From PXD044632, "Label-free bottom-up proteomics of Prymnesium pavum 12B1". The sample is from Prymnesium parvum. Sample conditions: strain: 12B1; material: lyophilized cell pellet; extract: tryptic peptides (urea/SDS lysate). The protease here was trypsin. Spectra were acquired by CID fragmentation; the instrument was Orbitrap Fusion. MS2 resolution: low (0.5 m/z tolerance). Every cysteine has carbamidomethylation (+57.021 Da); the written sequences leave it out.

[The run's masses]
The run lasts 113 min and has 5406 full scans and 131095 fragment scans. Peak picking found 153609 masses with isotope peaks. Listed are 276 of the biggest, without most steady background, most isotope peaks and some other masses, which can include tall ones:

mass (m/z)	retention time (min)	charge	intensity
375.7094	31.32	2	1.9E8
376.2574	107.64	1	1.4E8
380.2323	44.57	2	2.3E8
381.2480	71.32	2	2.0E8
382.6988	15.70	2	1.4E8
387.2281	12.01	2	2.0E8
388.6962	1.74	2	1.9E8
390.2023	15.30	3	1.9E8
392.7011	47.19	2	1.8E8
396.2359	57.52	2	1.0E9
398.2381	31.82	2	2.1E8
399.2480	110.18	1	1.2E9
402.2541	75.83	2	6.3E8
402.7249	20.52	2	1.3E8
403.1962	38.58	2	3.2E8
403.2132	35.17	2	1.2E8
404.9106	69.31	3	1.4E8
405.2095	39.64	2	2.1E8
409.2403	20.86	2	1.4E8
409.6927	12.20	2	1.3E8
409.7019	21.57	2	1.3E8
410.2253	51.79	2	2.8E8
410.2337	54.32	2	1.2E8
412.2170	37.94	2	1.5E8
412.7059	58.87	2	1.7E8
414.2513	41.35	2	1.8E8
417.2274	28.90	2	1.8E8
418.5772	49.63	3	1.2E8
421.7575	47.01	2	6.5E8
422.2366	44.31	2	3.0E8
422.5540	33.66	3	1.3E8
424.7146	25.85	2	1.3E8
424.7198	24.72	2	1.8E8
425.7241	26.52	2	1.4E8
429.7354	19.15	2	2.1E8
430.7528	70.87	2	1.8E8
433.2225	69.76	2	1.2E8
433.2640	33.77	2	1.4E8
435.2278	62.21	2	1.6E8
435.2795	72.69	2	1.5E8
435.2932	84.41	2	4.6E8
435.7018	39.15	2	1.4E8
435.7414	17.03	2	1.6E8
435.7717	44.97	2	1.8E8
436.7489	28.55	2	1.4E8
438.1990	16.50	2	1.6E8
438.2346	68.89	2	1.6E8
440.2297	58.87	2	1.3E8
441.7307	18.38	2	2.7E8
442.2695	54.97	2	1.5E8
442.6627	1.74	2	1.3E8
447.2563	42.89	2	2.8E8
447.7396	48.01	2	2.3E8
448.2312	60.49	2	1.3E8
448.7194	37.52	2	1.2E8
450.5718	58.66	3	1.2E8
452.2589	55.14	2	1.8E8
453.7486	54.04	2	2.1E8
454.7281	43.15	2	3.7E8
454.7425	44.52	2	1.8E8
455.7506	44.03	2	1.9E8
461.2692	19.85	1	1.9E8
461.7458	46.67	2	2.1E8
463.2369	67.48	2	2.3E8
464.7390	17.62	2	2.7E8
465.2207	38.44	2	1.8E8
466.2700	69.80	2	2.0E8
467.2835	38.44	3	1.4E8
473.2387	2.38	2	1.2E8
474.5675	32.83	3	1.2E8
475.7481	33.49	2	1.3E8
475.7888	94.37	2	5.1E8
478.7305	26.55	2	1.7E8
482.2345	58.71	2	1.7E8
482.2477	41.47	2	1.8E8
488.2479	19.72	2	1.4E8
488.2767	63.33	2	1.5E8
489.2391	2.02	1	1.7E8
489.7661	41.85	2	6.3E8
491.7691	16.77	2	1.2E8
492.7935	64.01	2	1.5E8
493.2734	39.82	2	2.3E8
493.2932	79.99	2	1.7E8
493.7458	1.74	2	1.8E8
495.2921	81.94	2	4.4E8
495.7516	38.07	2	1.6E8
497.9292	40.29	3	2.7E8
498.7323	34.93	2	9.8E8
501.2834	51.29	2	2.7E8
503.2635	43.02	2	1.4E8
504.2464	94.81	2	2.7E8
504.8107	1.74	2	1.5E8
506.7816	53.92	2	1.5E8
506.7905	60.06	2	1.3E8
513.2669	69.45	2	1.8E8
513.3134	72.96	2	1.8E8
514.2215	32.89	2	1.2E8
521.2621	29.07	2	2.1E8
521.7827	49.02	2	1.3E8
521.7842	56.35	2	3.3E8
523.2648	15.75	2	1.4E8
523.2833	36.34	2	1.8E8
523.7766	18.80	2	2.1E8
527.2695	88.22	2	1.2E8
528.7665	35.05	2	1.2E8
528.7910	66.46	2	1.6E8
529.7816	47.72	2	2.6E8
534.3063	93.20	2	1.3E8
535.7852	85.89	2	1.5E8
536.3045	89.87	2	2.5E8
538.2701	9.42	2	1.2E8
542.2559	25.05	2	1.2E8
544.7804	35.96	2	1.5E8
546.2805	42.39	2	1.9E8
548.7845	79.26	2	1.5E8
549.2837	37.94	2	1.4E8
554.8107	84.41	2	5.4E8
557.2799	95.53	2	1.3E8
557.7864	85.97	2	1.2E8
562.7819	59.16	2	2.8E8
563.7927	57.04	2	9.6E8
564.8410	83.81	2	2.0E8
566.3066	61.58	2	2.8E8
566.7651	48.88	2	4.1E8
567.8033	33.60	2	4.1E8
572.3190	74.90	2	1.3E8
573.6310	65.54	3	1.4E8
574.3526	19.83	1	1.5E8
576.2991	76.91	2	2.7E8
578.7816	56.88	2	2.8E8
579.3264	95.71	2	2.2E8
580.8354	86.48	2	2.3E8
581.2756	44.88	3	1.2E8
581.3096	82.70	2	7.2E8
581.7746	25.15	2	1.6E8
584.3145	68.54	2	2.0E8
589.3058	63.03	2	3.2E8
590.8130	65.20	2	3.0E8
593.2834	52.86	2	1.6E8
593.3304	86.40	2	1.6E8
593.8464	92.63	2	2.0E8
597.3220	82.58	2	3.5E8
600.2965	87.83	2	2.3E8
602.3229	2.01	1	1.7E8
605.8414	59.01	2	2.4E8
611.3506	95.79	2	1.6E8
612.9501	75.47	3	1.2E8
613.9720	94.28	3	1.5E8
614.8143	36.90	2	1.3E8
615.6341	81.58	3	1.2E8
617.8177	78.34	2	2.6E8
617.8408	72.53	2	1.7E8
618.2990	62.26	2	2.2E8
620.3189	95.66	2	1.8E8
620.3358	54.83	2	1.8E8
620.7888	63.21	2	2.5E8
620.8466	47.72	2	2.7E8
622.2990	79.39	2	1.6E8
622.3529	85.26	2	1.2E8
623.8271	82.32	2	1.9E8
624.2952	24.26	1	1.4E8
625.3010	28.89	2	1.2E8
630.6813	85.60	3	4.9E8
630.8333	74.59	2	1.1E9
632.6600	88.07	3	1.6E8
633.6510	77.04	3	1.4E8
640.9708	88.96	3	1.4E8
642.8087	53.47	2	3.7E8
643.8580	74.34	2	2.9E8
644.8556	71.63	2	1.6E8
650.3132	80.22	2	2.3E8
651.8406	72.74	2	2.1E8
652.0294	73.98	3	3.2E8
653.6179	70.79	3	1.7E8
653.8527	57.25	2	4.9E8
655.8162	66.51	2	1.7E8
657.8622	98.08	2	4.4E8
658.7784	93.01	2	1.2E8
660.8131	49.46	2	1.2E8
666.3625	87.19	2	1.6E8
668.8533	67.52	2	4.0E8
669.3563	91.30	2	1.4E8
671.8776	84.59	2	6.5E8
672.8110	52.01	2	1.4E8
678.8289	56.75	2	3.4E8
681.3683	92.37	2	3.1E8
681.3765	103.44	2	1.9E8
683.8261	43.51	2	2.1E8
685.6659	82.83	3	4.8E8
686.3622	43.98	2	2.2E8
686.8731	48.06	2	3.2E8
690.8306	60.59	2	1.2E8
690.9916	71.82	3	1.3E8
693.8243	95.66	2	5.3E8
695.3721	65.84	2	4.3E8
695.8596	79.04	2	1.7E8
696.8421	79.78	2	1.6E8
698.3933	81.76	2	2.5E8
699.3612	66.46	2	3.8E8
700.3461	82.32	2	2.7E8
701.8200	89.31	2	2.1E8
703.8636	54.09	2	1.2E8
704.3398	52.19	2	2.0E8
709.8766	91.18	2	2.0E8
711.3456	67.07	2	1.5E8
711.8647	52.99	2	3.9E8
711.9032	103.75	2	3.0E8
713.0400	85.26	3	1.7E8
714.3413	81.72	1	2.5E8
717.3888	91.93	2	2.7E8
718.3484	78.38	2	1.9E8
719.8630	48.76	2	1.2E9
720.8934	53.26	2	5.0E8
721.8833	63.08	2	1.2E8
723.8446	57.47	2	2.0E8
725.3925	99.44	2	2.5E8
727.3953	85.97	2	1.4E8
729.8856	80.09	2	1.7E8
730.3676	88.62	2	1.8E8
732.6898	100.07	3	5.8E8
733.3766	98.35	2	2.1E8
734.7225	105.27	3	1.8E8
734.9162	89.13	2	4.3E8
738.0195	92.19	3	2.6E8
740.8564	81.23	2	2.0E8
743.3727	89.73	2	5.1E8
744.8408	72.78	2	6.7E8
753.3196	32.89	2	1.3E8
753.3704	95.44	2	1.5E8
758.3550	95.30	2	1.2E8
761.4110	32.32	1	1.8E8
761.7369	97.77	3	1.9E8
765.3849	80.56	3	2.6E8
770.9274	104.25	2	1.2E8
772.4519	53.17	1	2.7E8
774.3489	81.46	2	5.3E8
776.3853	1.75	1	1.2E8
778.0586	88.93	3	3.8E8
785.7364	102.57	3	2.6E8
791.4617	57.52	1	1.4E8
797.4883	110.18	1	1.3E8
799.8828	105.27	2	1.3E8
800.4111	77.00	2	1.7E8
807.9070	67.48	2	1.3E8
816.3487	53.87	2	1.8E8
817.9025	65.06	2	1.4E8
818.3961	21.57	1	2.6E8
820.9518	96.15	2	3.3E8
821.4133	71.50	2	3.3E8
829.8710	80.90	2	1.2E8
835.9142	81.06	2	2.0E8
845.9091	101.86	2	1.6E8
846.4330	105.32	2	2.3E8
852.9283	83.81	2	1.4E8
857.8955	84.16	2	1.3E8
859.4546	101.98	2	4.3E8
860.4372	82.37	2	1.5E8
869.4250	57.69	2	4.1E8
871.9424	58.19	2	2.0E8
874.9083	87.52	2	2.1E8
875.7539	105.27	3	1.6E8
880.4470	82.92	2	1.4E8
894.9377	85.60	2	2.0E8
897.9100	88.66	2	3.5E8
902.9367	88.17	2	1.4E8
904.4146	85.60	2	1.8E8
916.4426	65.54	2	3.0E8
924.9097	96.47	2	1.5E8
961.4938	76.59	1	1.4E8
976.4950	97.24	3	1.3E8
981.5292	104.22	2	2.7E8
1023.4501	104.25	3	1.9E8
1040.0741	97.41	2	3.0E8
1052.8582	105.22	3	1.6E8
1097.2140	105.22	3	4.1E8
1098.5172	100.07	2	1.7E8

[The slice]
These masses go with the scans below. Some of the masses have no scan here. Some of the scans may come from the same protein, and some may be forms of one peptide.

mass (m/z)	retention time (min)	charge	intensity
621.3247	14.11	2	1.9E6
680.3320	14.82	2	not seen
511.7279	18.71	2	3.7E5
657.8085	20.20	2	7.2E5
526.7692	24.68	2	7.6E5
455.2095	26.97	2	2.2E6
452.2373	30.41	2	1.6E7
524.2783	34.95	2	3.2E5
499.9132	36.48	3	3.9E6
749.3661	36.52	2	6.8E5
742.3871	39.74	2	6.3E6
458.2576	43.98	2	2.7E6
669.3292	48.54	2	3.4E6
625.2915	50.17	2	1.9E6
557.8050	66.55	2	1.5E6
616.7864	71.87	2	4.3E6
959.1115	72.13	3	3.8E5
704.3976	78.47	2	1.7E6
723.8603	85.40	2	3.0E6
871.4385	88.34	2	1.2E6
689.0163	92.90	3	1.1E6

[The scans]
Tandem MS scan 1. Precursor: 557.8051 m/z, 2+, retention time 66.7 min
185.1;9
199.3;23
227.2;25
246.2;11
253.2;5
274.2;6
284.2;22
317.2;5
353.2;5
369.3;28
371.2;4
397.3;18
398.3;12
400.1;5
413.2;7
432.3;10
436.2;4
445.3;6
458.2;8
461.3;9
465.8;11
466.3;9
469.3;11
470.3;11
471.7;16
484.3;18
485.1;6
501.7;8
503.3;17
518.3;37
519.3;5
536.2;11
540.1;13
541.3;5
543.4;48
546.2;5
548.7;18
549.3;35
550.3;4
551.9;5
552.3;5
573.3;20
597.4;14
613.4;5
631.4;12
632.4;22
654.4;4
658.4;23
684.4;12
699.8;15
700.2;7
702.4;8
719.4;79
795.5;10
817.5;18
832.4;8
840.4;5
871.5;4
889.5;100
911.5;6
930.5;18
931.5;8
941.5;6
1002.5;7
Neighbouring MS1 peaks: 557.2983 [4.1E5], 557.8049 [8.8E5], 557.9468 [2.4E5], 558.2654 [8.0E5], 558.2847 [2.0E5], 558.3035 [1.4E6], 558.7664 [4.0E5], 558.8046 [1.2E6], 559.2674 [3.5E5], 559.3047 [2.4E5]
Annotation: y5 at 461.3, y6 at 518.3, y7 at 631.4, y8 at 702.4, y9 at 817.5, y10 at 930.5, y10^2+ at 465.8, b2 at 185.1, b4 at 413.2, b5 at 484.3, b6 at 597.4, b7 at 654.4, b9 at 840.4, b10 at 911.5, y7-18 at 613.4, y8-18 at 684.4, b5-18 at 466.3, precursor-18^2+ at 549.3, b5 isotope at 485.1, y6 isotope at 519.3, y10 isotope at 931.5
Best candidate: LAIDALGGEAGK
Chance of being right: 0.99

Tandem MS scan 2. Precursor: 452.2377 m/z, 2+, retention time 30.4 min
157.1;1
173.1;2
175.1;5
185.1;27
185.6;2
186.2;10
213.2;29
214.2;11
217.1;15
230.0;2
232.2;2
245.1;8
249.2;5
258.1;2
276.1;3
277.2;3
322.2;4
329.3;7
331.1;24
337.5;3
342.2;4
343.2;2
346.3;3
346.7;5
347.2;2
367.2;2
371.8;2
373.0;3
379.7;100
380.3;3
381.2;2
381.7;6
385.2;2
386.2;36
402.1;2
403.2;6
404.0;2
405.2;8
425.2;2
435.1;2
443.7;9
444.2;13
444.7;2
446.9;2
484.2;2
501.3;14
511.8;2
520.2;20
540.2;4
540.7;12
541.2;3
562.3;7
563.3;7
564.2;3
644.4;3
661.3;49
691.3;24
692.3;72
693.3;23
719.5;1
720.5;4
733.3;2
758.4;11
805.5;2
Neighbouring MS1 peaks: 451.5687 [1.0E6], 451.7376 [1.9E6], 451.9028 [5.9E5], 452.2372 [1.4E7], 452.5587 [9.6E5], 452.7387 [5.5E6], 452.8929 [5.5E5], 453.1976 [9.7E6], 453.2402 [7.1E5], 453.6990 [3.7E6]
Annotation: none made
Best candidate: no confident match

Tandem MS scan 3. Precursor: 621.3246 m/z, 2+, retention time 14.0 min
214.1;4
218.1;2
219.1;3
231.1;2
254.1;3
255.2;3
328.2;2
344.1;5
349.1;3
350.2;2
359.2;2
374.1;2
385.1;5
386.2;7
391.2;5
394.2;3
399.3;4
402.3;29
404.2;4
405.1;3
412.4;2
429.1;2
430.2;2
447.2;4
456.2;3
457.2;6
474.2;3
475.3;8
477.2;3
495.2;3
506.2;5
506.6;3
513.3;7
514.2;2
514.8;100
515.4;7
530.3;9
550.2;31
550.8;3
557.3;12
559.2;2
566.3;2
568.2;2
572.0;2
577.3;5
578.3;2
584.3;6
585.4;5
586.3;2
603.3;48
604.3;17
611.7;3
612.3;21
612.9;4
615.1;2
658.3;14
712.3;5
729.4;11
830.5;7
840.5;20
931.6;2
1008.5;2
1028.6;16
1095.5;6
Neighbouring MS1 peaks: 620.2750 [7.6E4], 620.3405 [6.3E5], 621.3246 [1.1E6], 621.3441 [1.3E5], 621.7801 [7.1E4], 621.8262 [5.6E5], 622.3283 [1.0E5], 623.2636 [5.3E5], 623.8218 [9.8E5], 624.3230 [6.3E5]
Annotation: y4 at 402.3, y5 at 530.3, y6 at 658.3, y7 at 729.4, y8 at 830.5, y9 at 931.6, y10 at 1028.6, y10^2+ at 514.8, y11^2+ at 550.2, b3 at 214.1, b7 at 584.3, b9 at 840.5, b11 at 1008.5, b12 at 1095.5, b5-18 at 394.2, b6-18 at 495.2, b7-18 at 566.3, precursor-18^2+ at 612.3
Best candidate: AAAPTTAQQPASK
Chance of being right: 0.99

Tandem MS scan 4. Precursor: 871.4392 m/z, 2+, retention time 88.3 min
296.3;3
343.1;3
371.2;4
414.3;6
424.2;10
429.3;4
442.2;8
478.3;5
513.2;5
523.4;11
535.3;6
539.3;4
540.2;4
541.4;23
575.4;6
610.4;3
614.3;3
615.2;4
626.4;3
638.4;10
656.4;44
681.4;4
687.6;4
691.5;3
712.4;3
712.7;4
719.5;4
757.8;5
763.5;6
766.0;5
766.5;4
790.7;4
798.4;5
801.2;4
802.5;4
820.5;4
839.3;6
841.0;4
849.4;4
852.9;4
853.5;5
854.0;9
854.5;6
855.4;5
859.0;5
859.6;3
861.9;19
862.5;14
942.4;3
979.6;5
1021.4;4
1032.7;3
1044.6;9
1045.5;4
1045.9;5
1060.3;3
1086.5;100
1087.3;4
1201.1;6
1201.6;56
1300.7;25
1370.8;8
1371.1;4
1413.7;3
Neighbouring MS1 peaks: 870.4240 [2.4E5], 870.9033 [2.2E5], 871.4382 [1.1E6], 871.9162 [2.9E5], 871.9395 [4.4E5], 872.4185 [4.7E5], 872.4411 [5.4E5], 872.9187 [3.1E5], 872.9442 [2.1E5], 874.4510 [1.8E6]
Annotation: y5 at 575.4, y7 at 763.5, y10 at 1086.5, y11 at 1201.6, y12 at 1300.7, y13 at 1413.7, b5 at 442.2, b6 at 541.4, b7 at 656.4, b10 at 979.6, y4-17 at 429.3, b5-18 at 424.2, b6-18 at 523.4, b7-18 at 638.4, a5 at 414.3, precursor-18^2+ at 862.5
Best candidate: AGVTLVDPPEGMELSAR
Chance of being right: 0.90

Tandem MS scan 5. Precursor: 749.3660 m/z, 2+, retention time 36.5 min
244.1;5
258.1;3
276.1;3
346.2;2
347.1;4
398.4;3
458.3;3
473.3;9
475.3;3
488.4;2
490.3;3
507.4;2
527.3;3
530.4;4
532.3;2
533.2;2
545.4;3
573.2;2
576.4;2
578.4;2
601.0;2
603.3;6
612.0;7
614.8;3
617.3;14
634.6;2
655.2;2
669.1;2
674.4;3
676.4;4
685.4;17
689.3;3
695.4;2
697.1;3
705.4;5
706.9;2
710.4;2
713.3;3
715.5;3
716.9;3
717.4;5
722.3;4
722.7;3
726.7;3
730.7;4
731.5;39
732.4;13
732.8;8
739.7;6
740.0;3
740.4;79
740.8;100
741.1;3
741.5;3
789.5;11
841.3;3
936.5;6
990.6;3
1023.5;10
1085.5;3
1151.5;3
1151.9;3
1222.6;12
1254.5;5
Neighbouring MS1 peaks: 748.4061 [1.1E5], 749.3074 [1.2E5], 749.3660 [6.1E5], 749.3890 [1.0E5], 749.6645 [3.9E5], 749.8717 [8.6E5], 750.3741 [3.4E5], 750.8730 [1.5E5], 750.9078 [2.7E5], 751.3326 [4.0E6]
Annotation: y2 at 244.1, y4 at 473.3, y5 at 530.4, y6 at 617.3, y8 at 789.5, y9 at 936.5, y10 at 1023.5, y11 at 1151.5, y12 at 1222.6, y13^2+ at 685.4, b2 at 276.1, b3 at 347.1, b4 at 475.3, b12 at 1254.5, b2-18 at 258.1, b4-17 at 458.3, precursor-18^2+ at 740.4
Best candidate: QFAQSFGDSGTKPK
Chance of being right: 0.99

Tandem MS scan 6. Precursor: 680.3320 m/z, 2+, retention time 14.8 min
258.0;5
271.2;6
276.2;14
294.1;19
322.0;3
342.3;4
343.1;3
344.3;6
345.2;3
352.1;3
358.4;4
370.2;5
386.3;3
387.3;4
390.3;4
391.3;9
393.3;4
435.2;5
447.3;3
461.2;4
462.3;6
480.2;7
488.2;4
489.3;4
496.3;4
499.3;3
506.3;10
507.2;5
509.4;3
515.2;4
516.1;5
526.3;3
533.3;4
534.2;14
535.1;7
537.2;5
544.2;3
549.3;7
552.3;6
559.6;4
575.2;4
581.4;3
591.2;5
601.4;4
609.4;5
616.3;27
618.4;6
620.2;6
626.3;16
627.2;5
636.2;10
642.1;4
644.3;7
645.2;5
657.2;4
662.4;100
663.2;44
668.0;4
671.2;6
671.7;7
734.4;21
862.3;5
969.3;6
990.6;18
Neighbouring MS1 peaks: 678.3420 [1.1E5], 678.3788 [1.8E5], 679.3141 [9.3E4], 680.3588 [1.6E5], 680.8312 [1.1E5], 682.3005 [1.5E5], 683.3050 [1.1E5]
Annotation: y3 at 391.3, y4 at 462.3, y5 at 533.3, y6 at 620.2, y8 at 734.4, y11 at 990.6, b4 at 370.2, b7 at 626.3, b6-18 at 480.2, a4 at 342.3, b7 isotope at 627.2
Best candidate: AAVQGAQGGSAASER
Chance of being right: 0.99

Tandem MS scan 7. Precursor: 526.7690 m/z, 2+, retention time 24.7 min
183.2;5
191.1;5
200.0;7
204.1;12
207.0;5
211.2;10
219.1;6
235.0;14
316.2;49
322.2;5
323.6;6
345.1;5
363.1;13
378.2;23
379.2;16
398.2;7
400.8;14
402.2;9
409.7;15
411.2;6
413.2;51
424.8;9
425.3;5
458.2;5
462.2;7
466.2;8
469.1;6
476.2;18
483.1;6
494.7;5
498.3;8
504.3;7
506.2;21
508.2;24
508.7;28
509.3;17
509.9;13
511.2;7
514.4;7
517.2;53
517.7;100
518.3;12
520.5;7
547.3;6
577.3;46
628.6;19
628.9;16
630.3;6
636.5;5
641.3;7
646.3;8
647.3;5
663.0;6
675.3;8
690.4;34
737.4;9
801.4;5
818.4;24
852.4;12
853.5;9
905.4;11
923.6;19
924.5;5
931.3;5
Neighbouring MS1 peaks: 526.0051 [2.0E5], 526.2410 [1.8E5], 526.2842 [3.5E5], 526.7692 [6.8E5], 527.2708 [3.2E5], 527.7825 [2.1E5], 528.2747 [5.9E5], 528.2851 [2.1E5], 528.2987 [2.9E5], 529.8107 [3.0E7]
Annotation: y2 at 204.1, y4 at 378.2, y5 at 506.2, y6 at 577.3, y7 at 690.4, y8 at 818.4, y8^2+ at 409.7, y9 at 905.4, b2 at 235.0, b3 at 363.1, b4 at 476.2, b5 at 547.3, b6 at 675.3, y8-17 at 801.4, b3-18 at 345.1, b4-18 at 458.2, a2 at 207.0, precursor-18^2+ at 517.7
Best candidate: FSQLAQSSGK
Chance of being right: 0.99

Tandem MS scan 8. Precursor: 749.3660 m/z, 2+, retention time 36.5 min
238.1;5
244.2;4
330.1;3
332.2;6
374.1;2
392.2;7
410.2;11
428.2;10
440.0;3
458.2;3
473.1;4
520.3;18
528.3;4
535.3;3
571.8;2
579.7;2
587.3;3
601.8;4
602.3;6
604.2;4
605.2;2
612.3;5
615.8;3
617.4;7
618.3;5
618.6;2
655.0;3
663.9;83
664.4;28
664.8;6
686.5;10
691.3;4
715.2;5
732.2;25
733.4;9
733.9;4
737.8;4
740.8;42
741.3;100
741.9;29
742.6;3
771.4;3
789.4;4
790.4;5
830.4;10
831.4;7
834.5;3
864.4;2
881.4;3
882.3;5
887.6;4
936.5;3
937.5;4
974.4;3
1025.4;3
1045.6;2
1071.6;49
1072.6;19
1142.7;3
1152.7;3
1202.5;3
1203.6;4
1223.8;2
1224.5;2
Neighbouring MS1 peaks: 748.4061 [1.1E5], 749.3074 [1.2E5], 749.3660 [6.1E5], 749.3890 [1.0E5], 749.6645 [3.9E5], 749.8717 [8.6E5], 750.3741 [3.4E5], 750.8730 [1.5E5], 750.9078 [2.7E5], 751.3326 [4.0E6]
The same precursor as scan 5 and at about the same time. The peaks in common include that scan's y2, y6, y8 and y9.
Annotation: y2 at 244.2, y6 at 617.4, y7 at 732.2, y8 at 789.4, y9 at 936.5, b8 at 881.4, b10 at 1025.4, y8-18 at 771.4, b3-17 at 330.1, b4-17 at 458.2, b6-18 at 691.3, b8-17 at 864.4, precursor-18^2+ at 740.8, precursor-17^2+ at 741.3, y7 isotope at 733.4
Best candidate: QFAQSFGDSGTKPK
Chance of being right: 0.99

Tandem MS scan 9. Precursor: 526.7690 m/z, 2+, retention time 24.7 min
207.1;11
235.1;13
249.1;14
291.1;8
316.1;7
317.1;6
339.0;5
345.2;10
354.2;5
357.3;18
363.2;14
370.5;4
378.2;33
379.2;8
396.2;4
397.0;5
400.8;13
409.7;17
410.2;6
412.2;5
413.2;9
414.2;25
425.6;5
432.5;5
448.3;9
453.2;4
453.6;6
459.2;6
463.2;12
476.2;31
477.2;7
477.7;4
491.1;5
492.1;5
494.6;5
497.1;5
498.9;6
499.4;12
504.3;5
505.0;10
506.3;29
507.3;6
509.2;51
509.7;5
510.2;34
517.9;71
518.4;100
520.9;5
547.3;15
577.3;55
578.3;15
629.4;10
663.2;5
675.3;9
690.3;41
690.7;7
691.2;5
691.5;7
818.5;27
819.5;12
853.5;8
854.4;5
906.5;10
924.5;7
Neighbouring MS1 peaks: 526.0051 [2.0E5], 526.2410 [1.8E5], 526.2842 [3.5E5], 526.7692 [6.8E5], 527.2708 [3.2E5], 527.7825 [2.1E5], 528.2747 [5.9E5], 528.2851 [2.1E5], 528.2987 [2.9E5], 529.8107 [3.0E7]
The same precursor as scan 7 and at about the same time. Shared peaks include scan 7's b5, b6, y4, y5, y6, y7, y8 and y8^2+.
Annotation: y3 at 291.1, y4 at 378.2, y5 at 506.3, y6 at 577.3, y7 at 690.3, y8 at 818.5, y8^2+ at 409.7, b2 at 235.1, b3 at 363.2, b4 at 476.2, b5 at 547.3, b6 at 675.3, b9 at 906.5, b3-18 at 345.2, b4-17 at 459.2, a2 at 207.1, a4 at 448.3, precursor-18^2+ at 517.9, y4 isotope at 379.2, b4 isotope at 477.2, y5 isotope at 507.3, y6 isotope at 578.3, y8 isotope at 819.5
Best candidate: FSQLAQSSGK
Chance of being right: 0.99

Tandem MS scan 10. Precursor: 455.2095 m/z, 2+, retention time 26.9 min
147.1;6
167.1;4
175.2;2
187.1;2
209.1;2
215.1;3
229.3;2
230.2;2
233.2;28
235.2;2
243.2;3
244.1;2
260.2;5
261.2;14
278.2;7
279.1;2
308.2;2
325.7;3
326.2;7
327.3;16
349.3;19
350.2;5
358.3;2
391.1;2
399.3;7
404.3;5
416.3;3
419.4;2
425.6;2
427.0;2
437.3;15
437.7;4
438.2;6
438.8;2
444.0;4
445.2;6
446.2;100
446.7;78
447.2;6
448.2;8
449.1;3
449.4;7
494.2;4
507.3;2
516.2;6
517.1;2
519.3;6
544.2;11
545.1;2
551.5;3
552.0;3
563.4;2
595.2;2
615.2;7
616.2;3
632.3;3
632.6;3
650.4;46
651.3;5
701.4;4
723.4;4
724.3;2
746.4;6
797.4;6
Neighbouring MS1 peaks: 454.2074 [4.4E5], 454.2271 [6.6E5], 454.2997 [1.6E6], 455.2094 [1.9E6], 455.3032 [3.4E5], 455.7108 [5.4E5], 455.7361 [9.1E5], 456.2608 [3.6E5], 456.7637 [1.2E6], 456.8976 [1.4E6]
Annotation: y1 at 147.1, y2 at 278.2, y3 at 349.3, y4 at 448.2, y5 at 563.4, y6 at 650.4, b6 at 632.3, y2-17 at 261.2, b4-17 at 445.2, b5-17 at 544.2, b6-17 at 615.2, b7-17 at 746.4, precursor-18^2+ at 446.2, y3 isotope at 350.2, y4 isotope at 449.1, b5-17 isotope at 545.1, b6-17 isotope at 616.2, y6 isotope at 651.3
Best candidate: QMSDVAMK
Chance of being right: 0.99

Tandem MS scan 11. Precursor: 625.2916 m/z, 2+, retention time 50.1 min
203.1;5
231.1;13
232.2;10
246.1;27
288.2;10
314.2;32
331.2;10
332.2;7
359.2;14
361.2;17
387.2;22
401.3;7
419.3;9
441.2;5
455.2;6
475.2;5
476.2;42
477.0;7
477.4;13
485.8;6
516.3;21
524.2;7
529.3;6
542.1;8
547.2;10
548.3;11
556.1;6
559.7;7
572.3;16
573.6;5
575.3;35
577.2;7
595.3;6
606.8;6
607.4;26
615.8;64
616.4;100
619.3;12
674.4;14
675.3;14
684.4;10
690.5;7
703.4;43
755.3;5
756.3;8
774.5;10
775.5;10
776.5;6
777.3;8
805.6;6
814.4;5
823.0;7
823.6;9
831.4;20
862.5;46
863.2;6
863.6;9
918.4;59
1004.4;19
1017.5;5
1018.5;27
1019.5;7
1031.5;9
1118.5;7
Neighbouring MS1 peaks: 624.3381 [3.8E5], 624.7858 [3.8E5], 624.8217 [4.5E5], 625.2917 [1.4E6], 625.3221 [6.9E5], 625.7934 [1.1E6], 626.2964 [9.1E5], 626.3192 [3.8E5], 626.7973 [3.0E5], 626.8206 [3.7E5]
Annotation: y2 at 246.1, y3 at 361.2, y4 at 476.2, y5 at 575.3, y5^2+ at 288.2, y6 at 703.4, y7 at 831.4, y8 at 918.4, y9 at 1031.5, y9^2+ at 516.3, y10 at 1118.5, y10^2+ at 559.7, b3 at 332.2, b4 at 419.3, b5 at 547.2, b6 at 675.3, b7 at 774.5, b9 at 1004.4, y7-17 at 814.4, b3-18 at 314.2, b4-18 at 401.3, b5-18 at 529.3, b7-18 at 756.3, precursor-18^2+ at 616.4
Best candidate: MSISQQVDDAR
Chance of being right: 0.99

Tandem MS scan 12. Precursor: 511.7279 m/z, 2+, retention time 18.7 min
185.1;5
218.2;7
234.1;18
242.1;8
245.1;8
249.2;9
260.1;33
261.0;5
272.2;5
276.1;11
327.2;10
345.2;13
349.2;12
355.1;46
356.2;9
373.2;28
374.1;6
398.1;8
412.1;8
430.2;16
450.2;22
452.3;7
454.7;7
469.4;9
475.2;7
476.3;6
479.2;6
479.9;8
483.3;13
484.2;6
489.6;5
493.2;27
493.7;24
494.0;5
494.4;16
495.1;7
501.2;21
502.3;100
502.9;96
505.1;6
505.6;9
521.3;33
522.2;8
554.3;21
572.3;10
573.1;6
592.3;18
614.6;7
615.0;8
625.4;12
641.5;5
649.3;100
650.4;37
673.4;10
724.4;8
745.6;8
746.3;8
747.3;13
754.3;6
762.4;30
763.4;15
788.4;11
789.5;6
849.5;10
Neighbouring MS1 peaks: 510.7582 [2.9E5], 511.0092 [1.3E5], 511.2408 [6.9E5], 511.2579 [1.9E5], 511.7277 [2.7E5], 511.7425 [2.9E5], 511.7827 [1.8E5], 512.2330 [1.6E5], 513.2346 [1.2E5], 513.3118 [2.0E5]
Annotation: y2 at 276.1, y4 at 554.3, y5 at 625.4, y6 at 754.3, y8^2+ at 483.3, b4 at 398.1, b5 at 469.4, b7 at 747.3, y3-18 at 373.2, b5-17 at 452.3, precursor-18^2+ at 502.3
Best candidate: GPNEAYDTR
Chance of being right: 0.95

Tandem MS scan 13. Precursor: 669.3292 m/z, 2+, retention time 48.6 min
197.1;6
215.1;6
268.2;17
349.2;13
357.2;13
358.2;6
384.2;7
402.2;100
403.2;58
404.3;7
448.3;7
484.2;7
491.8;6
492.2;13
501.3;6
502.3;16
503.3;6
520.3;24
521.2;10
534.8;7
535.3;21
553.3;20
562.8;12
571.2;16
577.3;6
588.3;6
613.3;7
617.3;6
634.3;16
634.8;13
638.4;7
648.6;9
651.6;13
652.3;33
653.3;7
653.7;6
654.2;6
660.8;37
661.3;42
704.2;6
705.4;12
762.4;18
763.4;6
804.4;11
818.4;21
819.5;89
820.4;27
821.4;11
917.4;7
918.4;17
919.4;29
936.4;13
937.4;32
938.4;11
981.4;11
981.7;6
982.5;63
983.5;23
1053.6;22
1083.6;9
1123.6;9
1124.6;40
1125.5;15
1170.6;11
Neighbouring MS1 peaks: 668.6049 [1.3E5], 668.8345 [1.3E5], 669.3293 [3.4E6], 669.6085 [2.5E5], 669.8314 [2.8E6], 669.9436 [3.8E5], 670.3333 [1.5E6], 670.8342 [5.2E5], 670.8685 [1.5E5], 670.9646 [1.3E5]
Annotation: y4 at 402.2, y5 at 501.3, y6 at 588.3, y8 at 818.4, y9 at 981.4, y11 at 1123.6, b2 at 215.1, b4 at 357.2, b5 at 520.3, b9 at 936.4, y4-18 at 384.2, y5-17 at 484.2, y6-17 at 571.2, b2-18 at 197.1, b3-18 at 268.2, b5-18 at 502.3, b6-18 at 617.3, b8-18 at 819.5, b9-18 at 918.4, a5 at 492.2, precursor-18^2+ at 660.8, b5-18 isotope at 503.3, b5 isotope at 521.2, b8-18 isotope at 820.4
Best candidate: ITAAYDDSVPSAK
Chance of being right: 0.99

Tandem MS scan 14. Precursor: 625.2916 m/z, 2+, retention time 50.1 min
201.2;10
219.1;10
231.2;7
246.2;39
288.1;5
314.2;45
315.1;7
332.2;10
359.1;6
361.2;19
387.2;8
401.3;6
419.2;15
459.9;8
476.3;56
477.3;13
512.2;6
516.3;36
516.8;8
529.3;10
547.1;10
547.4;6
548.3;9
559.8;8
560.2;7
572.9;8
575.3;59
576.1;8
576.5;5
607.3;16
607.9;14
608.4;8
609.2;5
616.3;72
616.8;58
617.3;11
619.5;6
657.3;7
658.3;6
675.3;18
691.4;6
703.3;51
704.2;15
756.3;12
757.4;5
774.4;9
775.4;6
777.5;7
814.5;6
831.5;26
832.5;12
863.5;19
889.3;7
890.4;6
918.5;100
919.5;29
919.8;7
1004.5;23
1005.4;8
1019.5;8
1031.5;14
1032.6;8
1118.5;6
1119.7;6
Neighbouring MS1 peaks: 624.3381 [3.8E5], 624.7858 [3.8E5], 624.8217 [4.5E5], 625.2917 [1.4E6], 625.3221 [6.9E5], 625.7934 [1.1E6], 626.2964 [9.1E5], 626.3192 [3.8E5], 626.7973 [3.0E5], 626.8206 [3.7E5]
Same precursor as scan 11 and at about the same time. Recurring here: scan 11's y5^2+, y6, y7, y8, y9, y9^2+, y10 and y10^2+.
Annotation: y2 at 246.2, y3 at 361.2, y4 at 476.3, y5 at 575.3, y5^2+ at 288.1, y6 at 703.3, y7 at 831.5, y8 at 918.5, y8^2+ at 459.9, y9 at 1031.5, y9^2+ at 516.3, y10 at 1118.5, y10^2+ at 559.8, b2 at 219.1, b3 at 332.2, b4 at 419.2, b5 at 547.4, b6 at 675.3, b7 at 774.4, b8 at 889.3, b9 at 1004.5, y7-17 at 814.5, b2-18 at 201.2, b3-18 at 314.2, b4-18 at 401.3, b5-18 at 529.3, b6-18 at 657.3, b7-18 at 756.3, precursor-18^2+ at 616.3, y4 isotope at 477.3, y6 isotope at 704.2, y7 isotope at 832.5, y8 isotope at 919.5, b9 isotope at 1005.4, y9 isotope at 1032.6
Best candidate: MSISQQVDDAR
Chance of being right: 0.99

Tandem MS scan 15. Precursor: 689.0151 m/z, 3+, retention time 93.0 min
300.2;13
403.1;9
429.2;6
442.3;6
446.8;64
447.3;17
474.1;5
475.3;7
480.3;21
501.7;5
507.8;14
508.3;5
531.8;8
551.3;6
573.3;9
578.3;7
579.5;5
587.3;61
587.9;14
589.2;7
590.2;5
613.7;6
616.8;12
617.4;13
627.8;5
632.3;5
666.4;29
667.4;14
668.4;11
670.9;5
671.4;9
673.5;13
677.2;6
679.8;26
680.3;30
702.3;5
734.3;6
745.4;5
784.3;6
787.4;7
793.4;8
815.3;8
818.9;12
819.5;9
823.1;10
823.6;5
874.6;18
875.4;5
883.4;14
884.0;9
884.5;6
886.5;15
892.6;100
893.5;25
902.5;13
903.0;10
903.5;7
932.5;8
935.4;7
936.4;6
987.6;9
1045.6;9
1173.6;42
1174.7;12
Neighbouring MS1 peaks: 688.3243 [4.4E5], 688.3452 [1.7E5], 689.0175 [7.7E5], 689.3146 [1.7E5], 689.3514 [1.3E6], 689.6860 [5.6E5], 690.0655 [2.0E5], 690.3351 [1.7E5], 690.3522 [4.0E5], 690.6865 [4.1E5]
Annotation: y4 at 480.3, y6 at 666.4, y8 at 892.6, y8^2+ at 446.8, y15^2+ at 818.9, y16^2+ at 883.4, b2 at 300.2, b3 at 429.2, b6 at 734.3, b8 at 932.5, b9 at 1045.6, b10 at 1173.6, b10^2+ at 587.3, b14^2+ at 793.4, b16^2+ at 902.5, b4-18 at 508.3, y16-18^2+ or y8-18 at 874.6, y6 isotope at 667.4, y8 isotope at 893.5, b10 isotope at 1174.7
Best candidate: LWEPHAPTLQPESVFASR
Chance of being right: 0.99

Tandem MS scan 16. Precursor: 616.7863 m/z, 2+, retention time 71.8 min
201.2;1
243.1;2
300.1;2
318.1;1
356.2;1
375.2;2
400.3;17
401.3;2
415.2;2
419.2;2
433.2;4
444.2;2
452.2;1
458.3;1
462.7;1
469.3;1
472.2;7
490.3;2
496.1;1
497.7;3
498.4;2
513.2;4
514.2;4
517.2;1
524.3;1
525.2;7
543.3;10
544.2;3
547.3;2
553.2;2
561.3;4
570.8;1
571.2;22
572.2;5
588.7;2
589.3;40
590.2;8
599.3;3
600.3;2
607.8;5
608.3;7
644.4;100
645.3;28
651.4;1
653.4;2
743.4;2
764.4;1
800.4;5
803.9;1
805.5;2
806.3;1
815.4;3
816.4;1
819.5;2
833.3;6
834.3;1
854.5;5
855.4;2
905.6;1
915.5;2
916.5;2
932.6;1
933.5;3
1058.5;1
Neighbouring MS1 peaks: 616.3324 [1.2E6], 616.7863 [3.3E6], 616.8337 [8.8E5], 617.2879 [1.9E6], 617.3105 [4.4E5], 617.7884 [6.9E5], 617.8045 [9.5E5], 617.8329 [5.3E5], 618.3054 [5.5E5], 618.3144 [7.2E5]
Annotation: y3 at 400.3, y5 at 644.4, y7 at 800.4, b4 at 433.2, b6 at 589.3, b8 at 833.3, y10-18^2+ at 543.3, b5-18 at 472.2, b6-18 at 571.2, b8-18 at 815.4, a6 at 561.3, precursor-18^2+ at 607.8, y3 isotope at 401.3, b6-18 isotope at 572.2, b6 isotope at 590.2, y5 isotope at 645.3, b8-18 isotope at 816.4, b8 isotope at 834.3
Best candidate: EGMDGVPFPQR
Chance of being right: 0.99

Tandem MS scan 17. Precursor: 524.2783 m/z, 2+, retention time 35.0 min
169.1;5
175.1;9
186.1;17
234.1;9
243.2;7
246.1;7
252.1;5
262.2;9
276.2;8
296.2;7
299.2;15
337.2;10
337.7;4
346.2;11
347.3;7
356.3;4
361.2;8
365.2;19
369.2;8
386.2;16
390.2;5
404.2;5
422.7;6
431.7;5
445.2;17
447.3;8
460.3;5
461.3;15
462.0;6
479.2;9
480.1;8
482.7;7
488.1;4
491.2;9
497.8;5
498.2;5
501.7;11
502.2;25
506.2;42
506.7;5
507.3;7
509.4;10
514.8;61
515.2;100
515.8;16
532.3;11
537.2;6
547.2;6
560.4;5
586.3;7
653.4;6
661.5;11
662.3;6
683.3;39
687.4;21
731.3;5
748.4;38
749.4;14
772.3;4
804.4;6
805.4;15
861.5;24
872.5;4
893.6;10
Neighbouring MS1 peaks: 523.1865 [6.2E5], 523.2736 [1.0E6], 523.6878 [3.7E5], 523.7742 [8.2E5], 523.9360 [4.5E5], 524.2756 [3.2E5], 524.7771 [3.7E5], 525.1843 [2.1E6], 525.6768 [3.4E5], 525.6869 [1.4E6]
Annotation: y1 at 175.1, y2 at 246.1, y3 at 361.2, y5 at 586.3, y6 at 683.3, y8 at 893.6, y8^2+ at 447.3, b3 at 252.1, b4 at 365.2, b7 at 687.4, b3-18 at 234.1, a4 at 337.2, precursor-18^2+ at 515.2
Best candidate: GPPLPPQDAR
Chance of being right: 0.90
Next best: ANLSEANLSK via the M+1 peak (0.05)
More than one sequence is compatible with the scan.

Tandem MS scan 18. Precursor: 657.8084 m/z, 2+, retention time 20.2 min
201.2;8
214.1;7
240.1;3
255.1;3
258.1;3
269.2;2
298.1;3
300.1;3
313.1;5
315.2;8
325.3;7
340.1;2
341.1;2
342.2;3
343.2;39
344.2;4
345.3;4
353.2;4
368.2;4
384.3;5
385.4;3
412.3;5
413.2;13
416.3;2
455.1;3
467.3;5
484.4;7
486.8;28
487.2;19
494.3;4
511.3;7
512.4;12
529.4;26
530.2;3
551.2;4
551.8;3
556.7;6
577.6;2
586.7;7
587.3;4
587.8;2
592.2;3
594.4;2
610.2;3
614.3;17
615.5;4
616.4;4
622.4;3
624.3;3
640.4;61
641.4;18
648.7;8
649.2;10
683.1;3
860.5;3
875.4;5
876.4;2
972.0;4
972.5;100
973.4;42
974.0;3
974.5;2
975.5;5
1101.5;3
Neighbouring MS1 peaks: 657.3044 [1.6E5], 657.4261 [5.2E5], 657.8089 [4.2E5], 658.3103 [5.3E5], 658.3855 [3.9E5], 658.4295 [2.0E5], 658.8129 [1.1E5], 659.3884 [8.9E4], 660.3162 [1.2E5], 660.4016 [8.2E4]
Annotation: y6 at 592.2, y9 at 875.4, y10 at 972.5, y10^2+ at 486.8, y11 at 1101.5, b3 at 214.1, b4 at 343.2, b4-18 at 325.3, a4 at 315.2, a5 at 412.3, y9 isotope at 876.4, y10 isotope at 973.4
Best candidate: AAAEPPADATGESK
Chance of being right: 0.90

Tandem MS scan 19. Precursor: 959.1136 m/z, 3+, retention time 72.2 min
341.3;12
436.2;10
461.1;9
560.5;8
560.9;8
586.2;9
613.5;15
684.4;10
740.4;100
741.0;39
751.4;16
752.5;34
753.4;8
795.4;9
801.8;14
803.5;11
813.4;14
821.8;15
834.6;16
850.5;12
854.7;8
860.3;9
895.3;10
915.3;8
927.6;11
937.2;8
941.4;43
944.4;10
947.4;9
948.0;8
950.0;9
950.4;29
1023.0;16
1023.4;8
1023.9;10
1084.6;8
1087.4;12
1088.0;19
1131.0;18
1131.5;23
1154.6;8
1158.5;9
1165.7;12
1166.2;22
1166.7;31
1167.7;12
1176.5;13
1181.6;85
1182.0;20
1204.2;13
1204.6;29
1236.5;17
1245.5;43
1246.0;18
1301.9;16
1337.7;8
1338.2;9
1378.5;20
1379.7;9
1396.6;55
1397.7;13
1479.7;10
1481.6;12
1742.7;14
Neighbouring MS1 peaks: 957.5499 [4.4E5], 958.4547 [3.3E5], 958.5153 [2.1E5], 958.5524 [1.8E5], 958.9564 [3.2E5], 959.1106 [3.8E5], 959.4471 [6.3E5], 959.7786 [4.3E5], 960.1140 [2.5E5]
Annotation: y7 at 795.4, y15 at 1479.7, y15^2+ at 740.4, y16^2+ at 821.8, y17^2+ at 850.5, y18^2+ at 915.3, y20^2+ at 1023.0, y21^2+ at 1088.0, y22^2+ at 1131.0, y23^2+ at 1181.6, y24^2+ at 1245.5, y25^2+ at 1301.9, y26^2+ at 1337.7, b11 at 1176.5, b13 at 1396.6, b23^2+ at 1154.6, y8-18 at 834.6, b7-18 at 684.4, b11-18 at 1158.5, b13-18 at 1378.5, a8 at 803.5, b13-18 isotope at 1379.7, b13 isotope at 1397.7
Best candidate: SNALQTSEESEGYPGPMGGMGARPQPVK
Chance of being right: 0.90

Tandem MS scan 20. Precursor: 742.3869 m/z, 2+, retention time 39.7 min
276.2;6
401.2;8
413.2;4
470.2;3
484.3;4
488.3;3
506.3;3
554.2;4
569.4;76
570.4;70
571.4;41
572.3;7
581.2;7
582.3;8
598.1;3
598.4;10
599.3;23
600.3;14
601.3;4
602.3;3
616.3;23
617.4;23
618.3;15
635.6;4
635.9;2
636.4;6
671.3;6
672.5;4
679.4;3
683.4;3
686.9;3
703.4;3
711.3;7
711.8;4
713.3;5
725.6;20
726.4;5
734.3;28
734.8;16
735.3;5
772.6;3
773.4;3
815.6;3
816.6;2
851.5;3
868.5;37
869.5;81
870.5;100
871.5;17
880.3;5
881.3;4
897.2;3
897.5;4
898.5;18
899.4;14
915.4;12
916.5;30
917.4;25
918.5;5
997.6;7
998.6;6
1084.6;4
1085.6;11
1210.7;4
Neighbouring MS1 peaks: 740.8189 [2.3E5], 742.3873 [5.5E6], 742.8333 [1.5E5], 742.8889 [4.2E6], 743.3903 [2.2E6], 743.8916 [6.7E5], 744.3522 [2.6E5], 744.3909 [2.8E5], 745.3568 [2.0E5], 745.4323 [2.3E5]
Annotation: y2 at 276.2, y5 at 569.4, y8 at 868.5, b4 at 401.2, b5 at 488.3, b6 at 616.3, b7 at 713.3, b9 at 915.4, y8-17 at 851.5, b5-18 at 470.2, b6-18 at 598.4, b6-17 at 599.3, b9-18 at 897.5, b9-17 at 898.5
Best candidate: LTGESQPTTPPVTR
Chance of being right: 0.99

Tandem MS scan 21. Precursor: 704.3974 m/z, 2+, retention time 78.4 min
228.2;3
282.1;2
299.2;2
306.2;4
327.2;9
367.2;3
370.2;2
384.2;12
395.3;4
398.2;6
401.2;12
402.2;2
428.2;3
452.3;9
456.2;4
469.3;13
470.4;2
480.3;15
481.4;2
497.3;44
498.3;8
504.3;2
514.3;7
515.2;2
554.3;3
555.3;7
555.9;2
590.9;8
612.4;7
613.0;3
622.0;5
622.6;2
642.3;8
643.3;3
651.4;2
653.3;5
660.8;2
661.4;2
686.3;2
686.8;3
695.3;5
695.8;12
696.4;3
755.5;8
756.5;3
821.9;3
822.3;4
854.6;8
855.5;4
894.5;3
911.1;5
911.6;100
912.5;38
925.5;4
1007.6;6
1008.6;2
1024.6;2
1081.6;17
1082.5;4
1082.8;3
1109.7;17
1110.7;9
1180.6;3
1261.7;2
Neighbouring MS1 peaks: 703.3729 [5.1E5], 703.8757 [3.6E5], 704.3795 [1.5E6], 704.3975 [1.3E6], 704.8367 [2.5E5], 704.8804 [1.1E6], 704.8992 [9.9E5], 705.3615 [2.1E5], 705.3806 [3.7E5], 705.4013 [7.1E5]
Annotation: y4 at 428.2, y10 at 911.6, y10^2+ at 456.2, y11 at 1024.6, y12 at 1081.6, y13 at 1180.6, y13^2+ at 590.9, b2 at 228.2, b3 at 327.2, b4 at 384.2, b5 at 497.3, b7 at 651.4, b14 at 1261.7, y6-17 at 612.4, y10-17 at 894.5, y11-17 at 1007.6, b4-17 at 367.2, b5-17 at 480.3, a3 at 299.2, a5 at 469.3, b5-17 isotope at 481.4, y10 isotope at 912.5, y11-17 isotope at 1008.6, y12 isotope at 1082.5
Best candidate: NLVGIPGGANSPLAK
Chance of being right: 0.99

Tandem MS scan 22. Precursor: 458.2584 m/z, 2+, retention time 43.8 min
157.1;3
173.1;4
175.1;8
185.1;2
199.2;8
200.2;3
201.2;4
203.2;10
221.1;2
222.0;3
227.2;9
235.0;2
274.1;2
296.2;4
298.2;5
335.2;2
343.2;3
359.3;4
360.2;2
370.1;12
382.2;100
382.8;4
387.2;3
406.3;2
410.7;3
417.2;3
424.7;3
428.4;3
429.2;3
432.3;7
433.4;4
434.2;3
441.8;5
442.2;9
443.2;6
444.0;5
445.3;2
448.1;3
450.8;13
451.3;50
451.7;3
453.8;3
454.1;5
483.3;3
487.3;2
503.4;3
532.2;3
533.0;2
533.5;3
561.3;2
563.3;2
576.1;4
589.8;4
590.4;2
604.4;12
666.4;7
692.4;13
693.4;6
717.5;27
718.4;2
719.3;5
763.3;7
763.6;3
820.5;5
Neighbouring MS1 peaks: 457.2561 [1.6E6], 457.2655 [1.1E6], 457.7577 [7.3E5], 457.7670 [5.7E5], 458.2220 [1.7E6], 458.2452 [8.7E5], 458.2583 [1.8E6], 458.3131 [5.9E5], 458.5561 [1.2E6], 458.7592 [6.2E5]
Annotation: none made
Best candidate: none found

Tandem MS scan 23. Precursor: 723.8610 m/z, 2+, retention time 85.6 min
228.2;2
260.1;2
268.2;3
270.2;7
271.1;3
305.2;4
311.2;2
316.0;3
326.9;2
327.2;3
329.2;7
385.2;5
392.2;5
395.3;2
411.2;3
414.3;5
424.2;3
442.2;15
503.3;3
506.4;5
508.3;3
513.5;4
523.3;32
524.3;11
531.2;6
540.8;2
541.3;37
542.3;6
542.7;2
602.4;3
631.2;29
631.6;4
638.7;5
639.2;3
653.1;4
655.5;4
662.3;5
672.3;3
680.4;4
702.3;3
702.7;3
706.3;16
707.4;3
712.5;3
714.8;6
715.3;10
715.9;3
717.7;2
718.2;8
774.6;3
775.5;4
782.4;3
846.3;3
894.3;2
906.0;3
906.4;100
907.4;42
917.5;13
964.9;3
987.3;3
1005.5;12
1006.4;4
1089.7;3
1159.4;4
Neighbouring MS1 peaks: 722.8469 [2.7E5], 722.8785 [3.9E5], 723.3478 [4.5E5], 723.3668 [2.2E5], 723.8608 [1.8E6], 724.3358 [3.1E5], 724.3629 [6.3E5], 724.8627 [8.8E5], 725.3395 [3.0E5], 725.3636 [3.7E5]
Annotation: y4 at 508.3, y8 at 906.4, y9 at 1005.5, y9^2+ at 503.3, b3 at 329.2, b4 at 442.2, b5 at 541.3, b3-18 at 311.2, b4-18 at 424.2, b5-18 at 523.3, a4 at 414.3, b5 isotope at 542.3, y8 isotope at 907.4, y9 isotope at 1006.4
Best candidate: TINLVPDDAGFER
Chance of being right: 0.90

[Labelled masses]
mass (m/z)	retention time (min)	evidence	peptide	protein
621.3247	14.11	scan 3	AAAPTTAQQPASK	Ribosomal L1 domain-containing protein 1 (A0AB34IFL0)
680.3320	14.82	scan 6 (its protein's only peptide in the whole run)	AAVQGAQGGSAASER	C2H2-type domain-containing protein (A0AB34K0U2) (rests on one peptide)
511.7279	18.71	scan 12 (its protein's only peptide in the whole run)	GPNEAYDTR	Uncharacterized protein (A0AB34K6S2) (rests on one peptide)
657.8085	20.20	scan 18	AAAEPPADATGESK	Ribosomal L1 domain-containing protein 1 (A0AB34IFL0)
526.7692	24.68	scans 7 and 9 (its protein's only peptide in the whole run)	FSQLAQSSGK	Tetratricopeptide repeat protein 29 (A0AB34INY0) (rests on one peptide)
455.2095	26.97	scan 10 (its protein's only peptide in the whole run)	QMSDVAMK	Sugar phosphate transporter domain-containing protein (A0AB34K2X2) (rests on one peptide)
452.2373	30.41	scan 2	unknown	-
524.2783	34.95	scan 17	GPPLPPQDAR	Uncharacterized protein (A0AB34JZL4)
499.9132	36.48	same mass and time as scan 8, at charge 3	QFAQSFGDSGTKPK	enoyl-[acyl-carrier-protein] reductase (A0AB34J974)
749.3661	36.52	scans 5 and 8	QFAQSFGDSGTKPK	enoyl-[acyl-carrier-protein] reductase (A0AB34J974)
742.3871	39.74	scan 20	LTGESQPTTPPVTR	Uncharacterized protein (A0AB34JZL4)
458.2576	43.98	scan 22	unknown	-
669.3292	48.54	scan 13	ITAAYDDSVPSAK	enoyl-[acyl-carrier-protein] reductase (A0AB34J974)
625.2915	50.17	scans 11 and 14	MSISQQVDDAR	enoyl-[acyl-carrier-protein] reductase (A0AB34J974)
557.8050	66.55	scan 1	LAIDALGGEAGK	enoyl-[acyl-carrier-protein] reductase (A0AB34J974)
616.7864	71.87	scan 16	EGMDGVPFPQR	Uncharacterized protein (A0AB34JZL4)
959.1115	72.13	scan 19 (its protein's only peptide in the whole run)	SNALQTSEESEGYPGPMGGMGARPQPVK	Uncharacterized protein (A0AB34JJ15) (rests on one peptide)
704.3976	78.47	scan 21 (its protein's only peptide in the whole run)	NLVGIPGGANSPLAK	peptide-methionine (S)-S-oxide reductase (A0AB34K5G6) (rests on one peptide)
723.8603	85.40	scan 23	TINLVPDDAGFER	enoyl-[acyl-carrier-protein] reductase (A0AB34J974)
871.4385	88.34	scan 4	AGVTLVDPPEGMELSAR	GCK domain-containing protein (A0AB34IBZ2)
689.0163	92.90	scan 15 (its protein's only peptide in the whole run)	LWEPHAPTLQPESVFASR	Sulfatase-modifying factor enzyme-like domain-containing protein (A0AB34K7M0) (rests on one peptide)

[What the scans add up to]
- Scans 1, 5, 8, 11, 13, 14 and 23: 5 peptides of enoyl-[acyl-carrier-protein] reductase (AB1Y20_004257, A0AB34J974). These scans cover residues 75-99, 355-367, 401-412 and 543-555 of its 654 residues.
- Scans 3 and 18: 2 peptides of Ribosomal L1 domain-containing protein 1 (AB1Y20_014217, A0AB34IFL0). These scans cover residues 23-36 and 65-77 of its 325 residues.
- Scans 16, 17 and 20: 3 peptides of Uncharacterized protein (AB1Y20_014834, A0AB34JZL4). These scans cover residues 70-79, 161-171 and 394-407 of its 478 residues.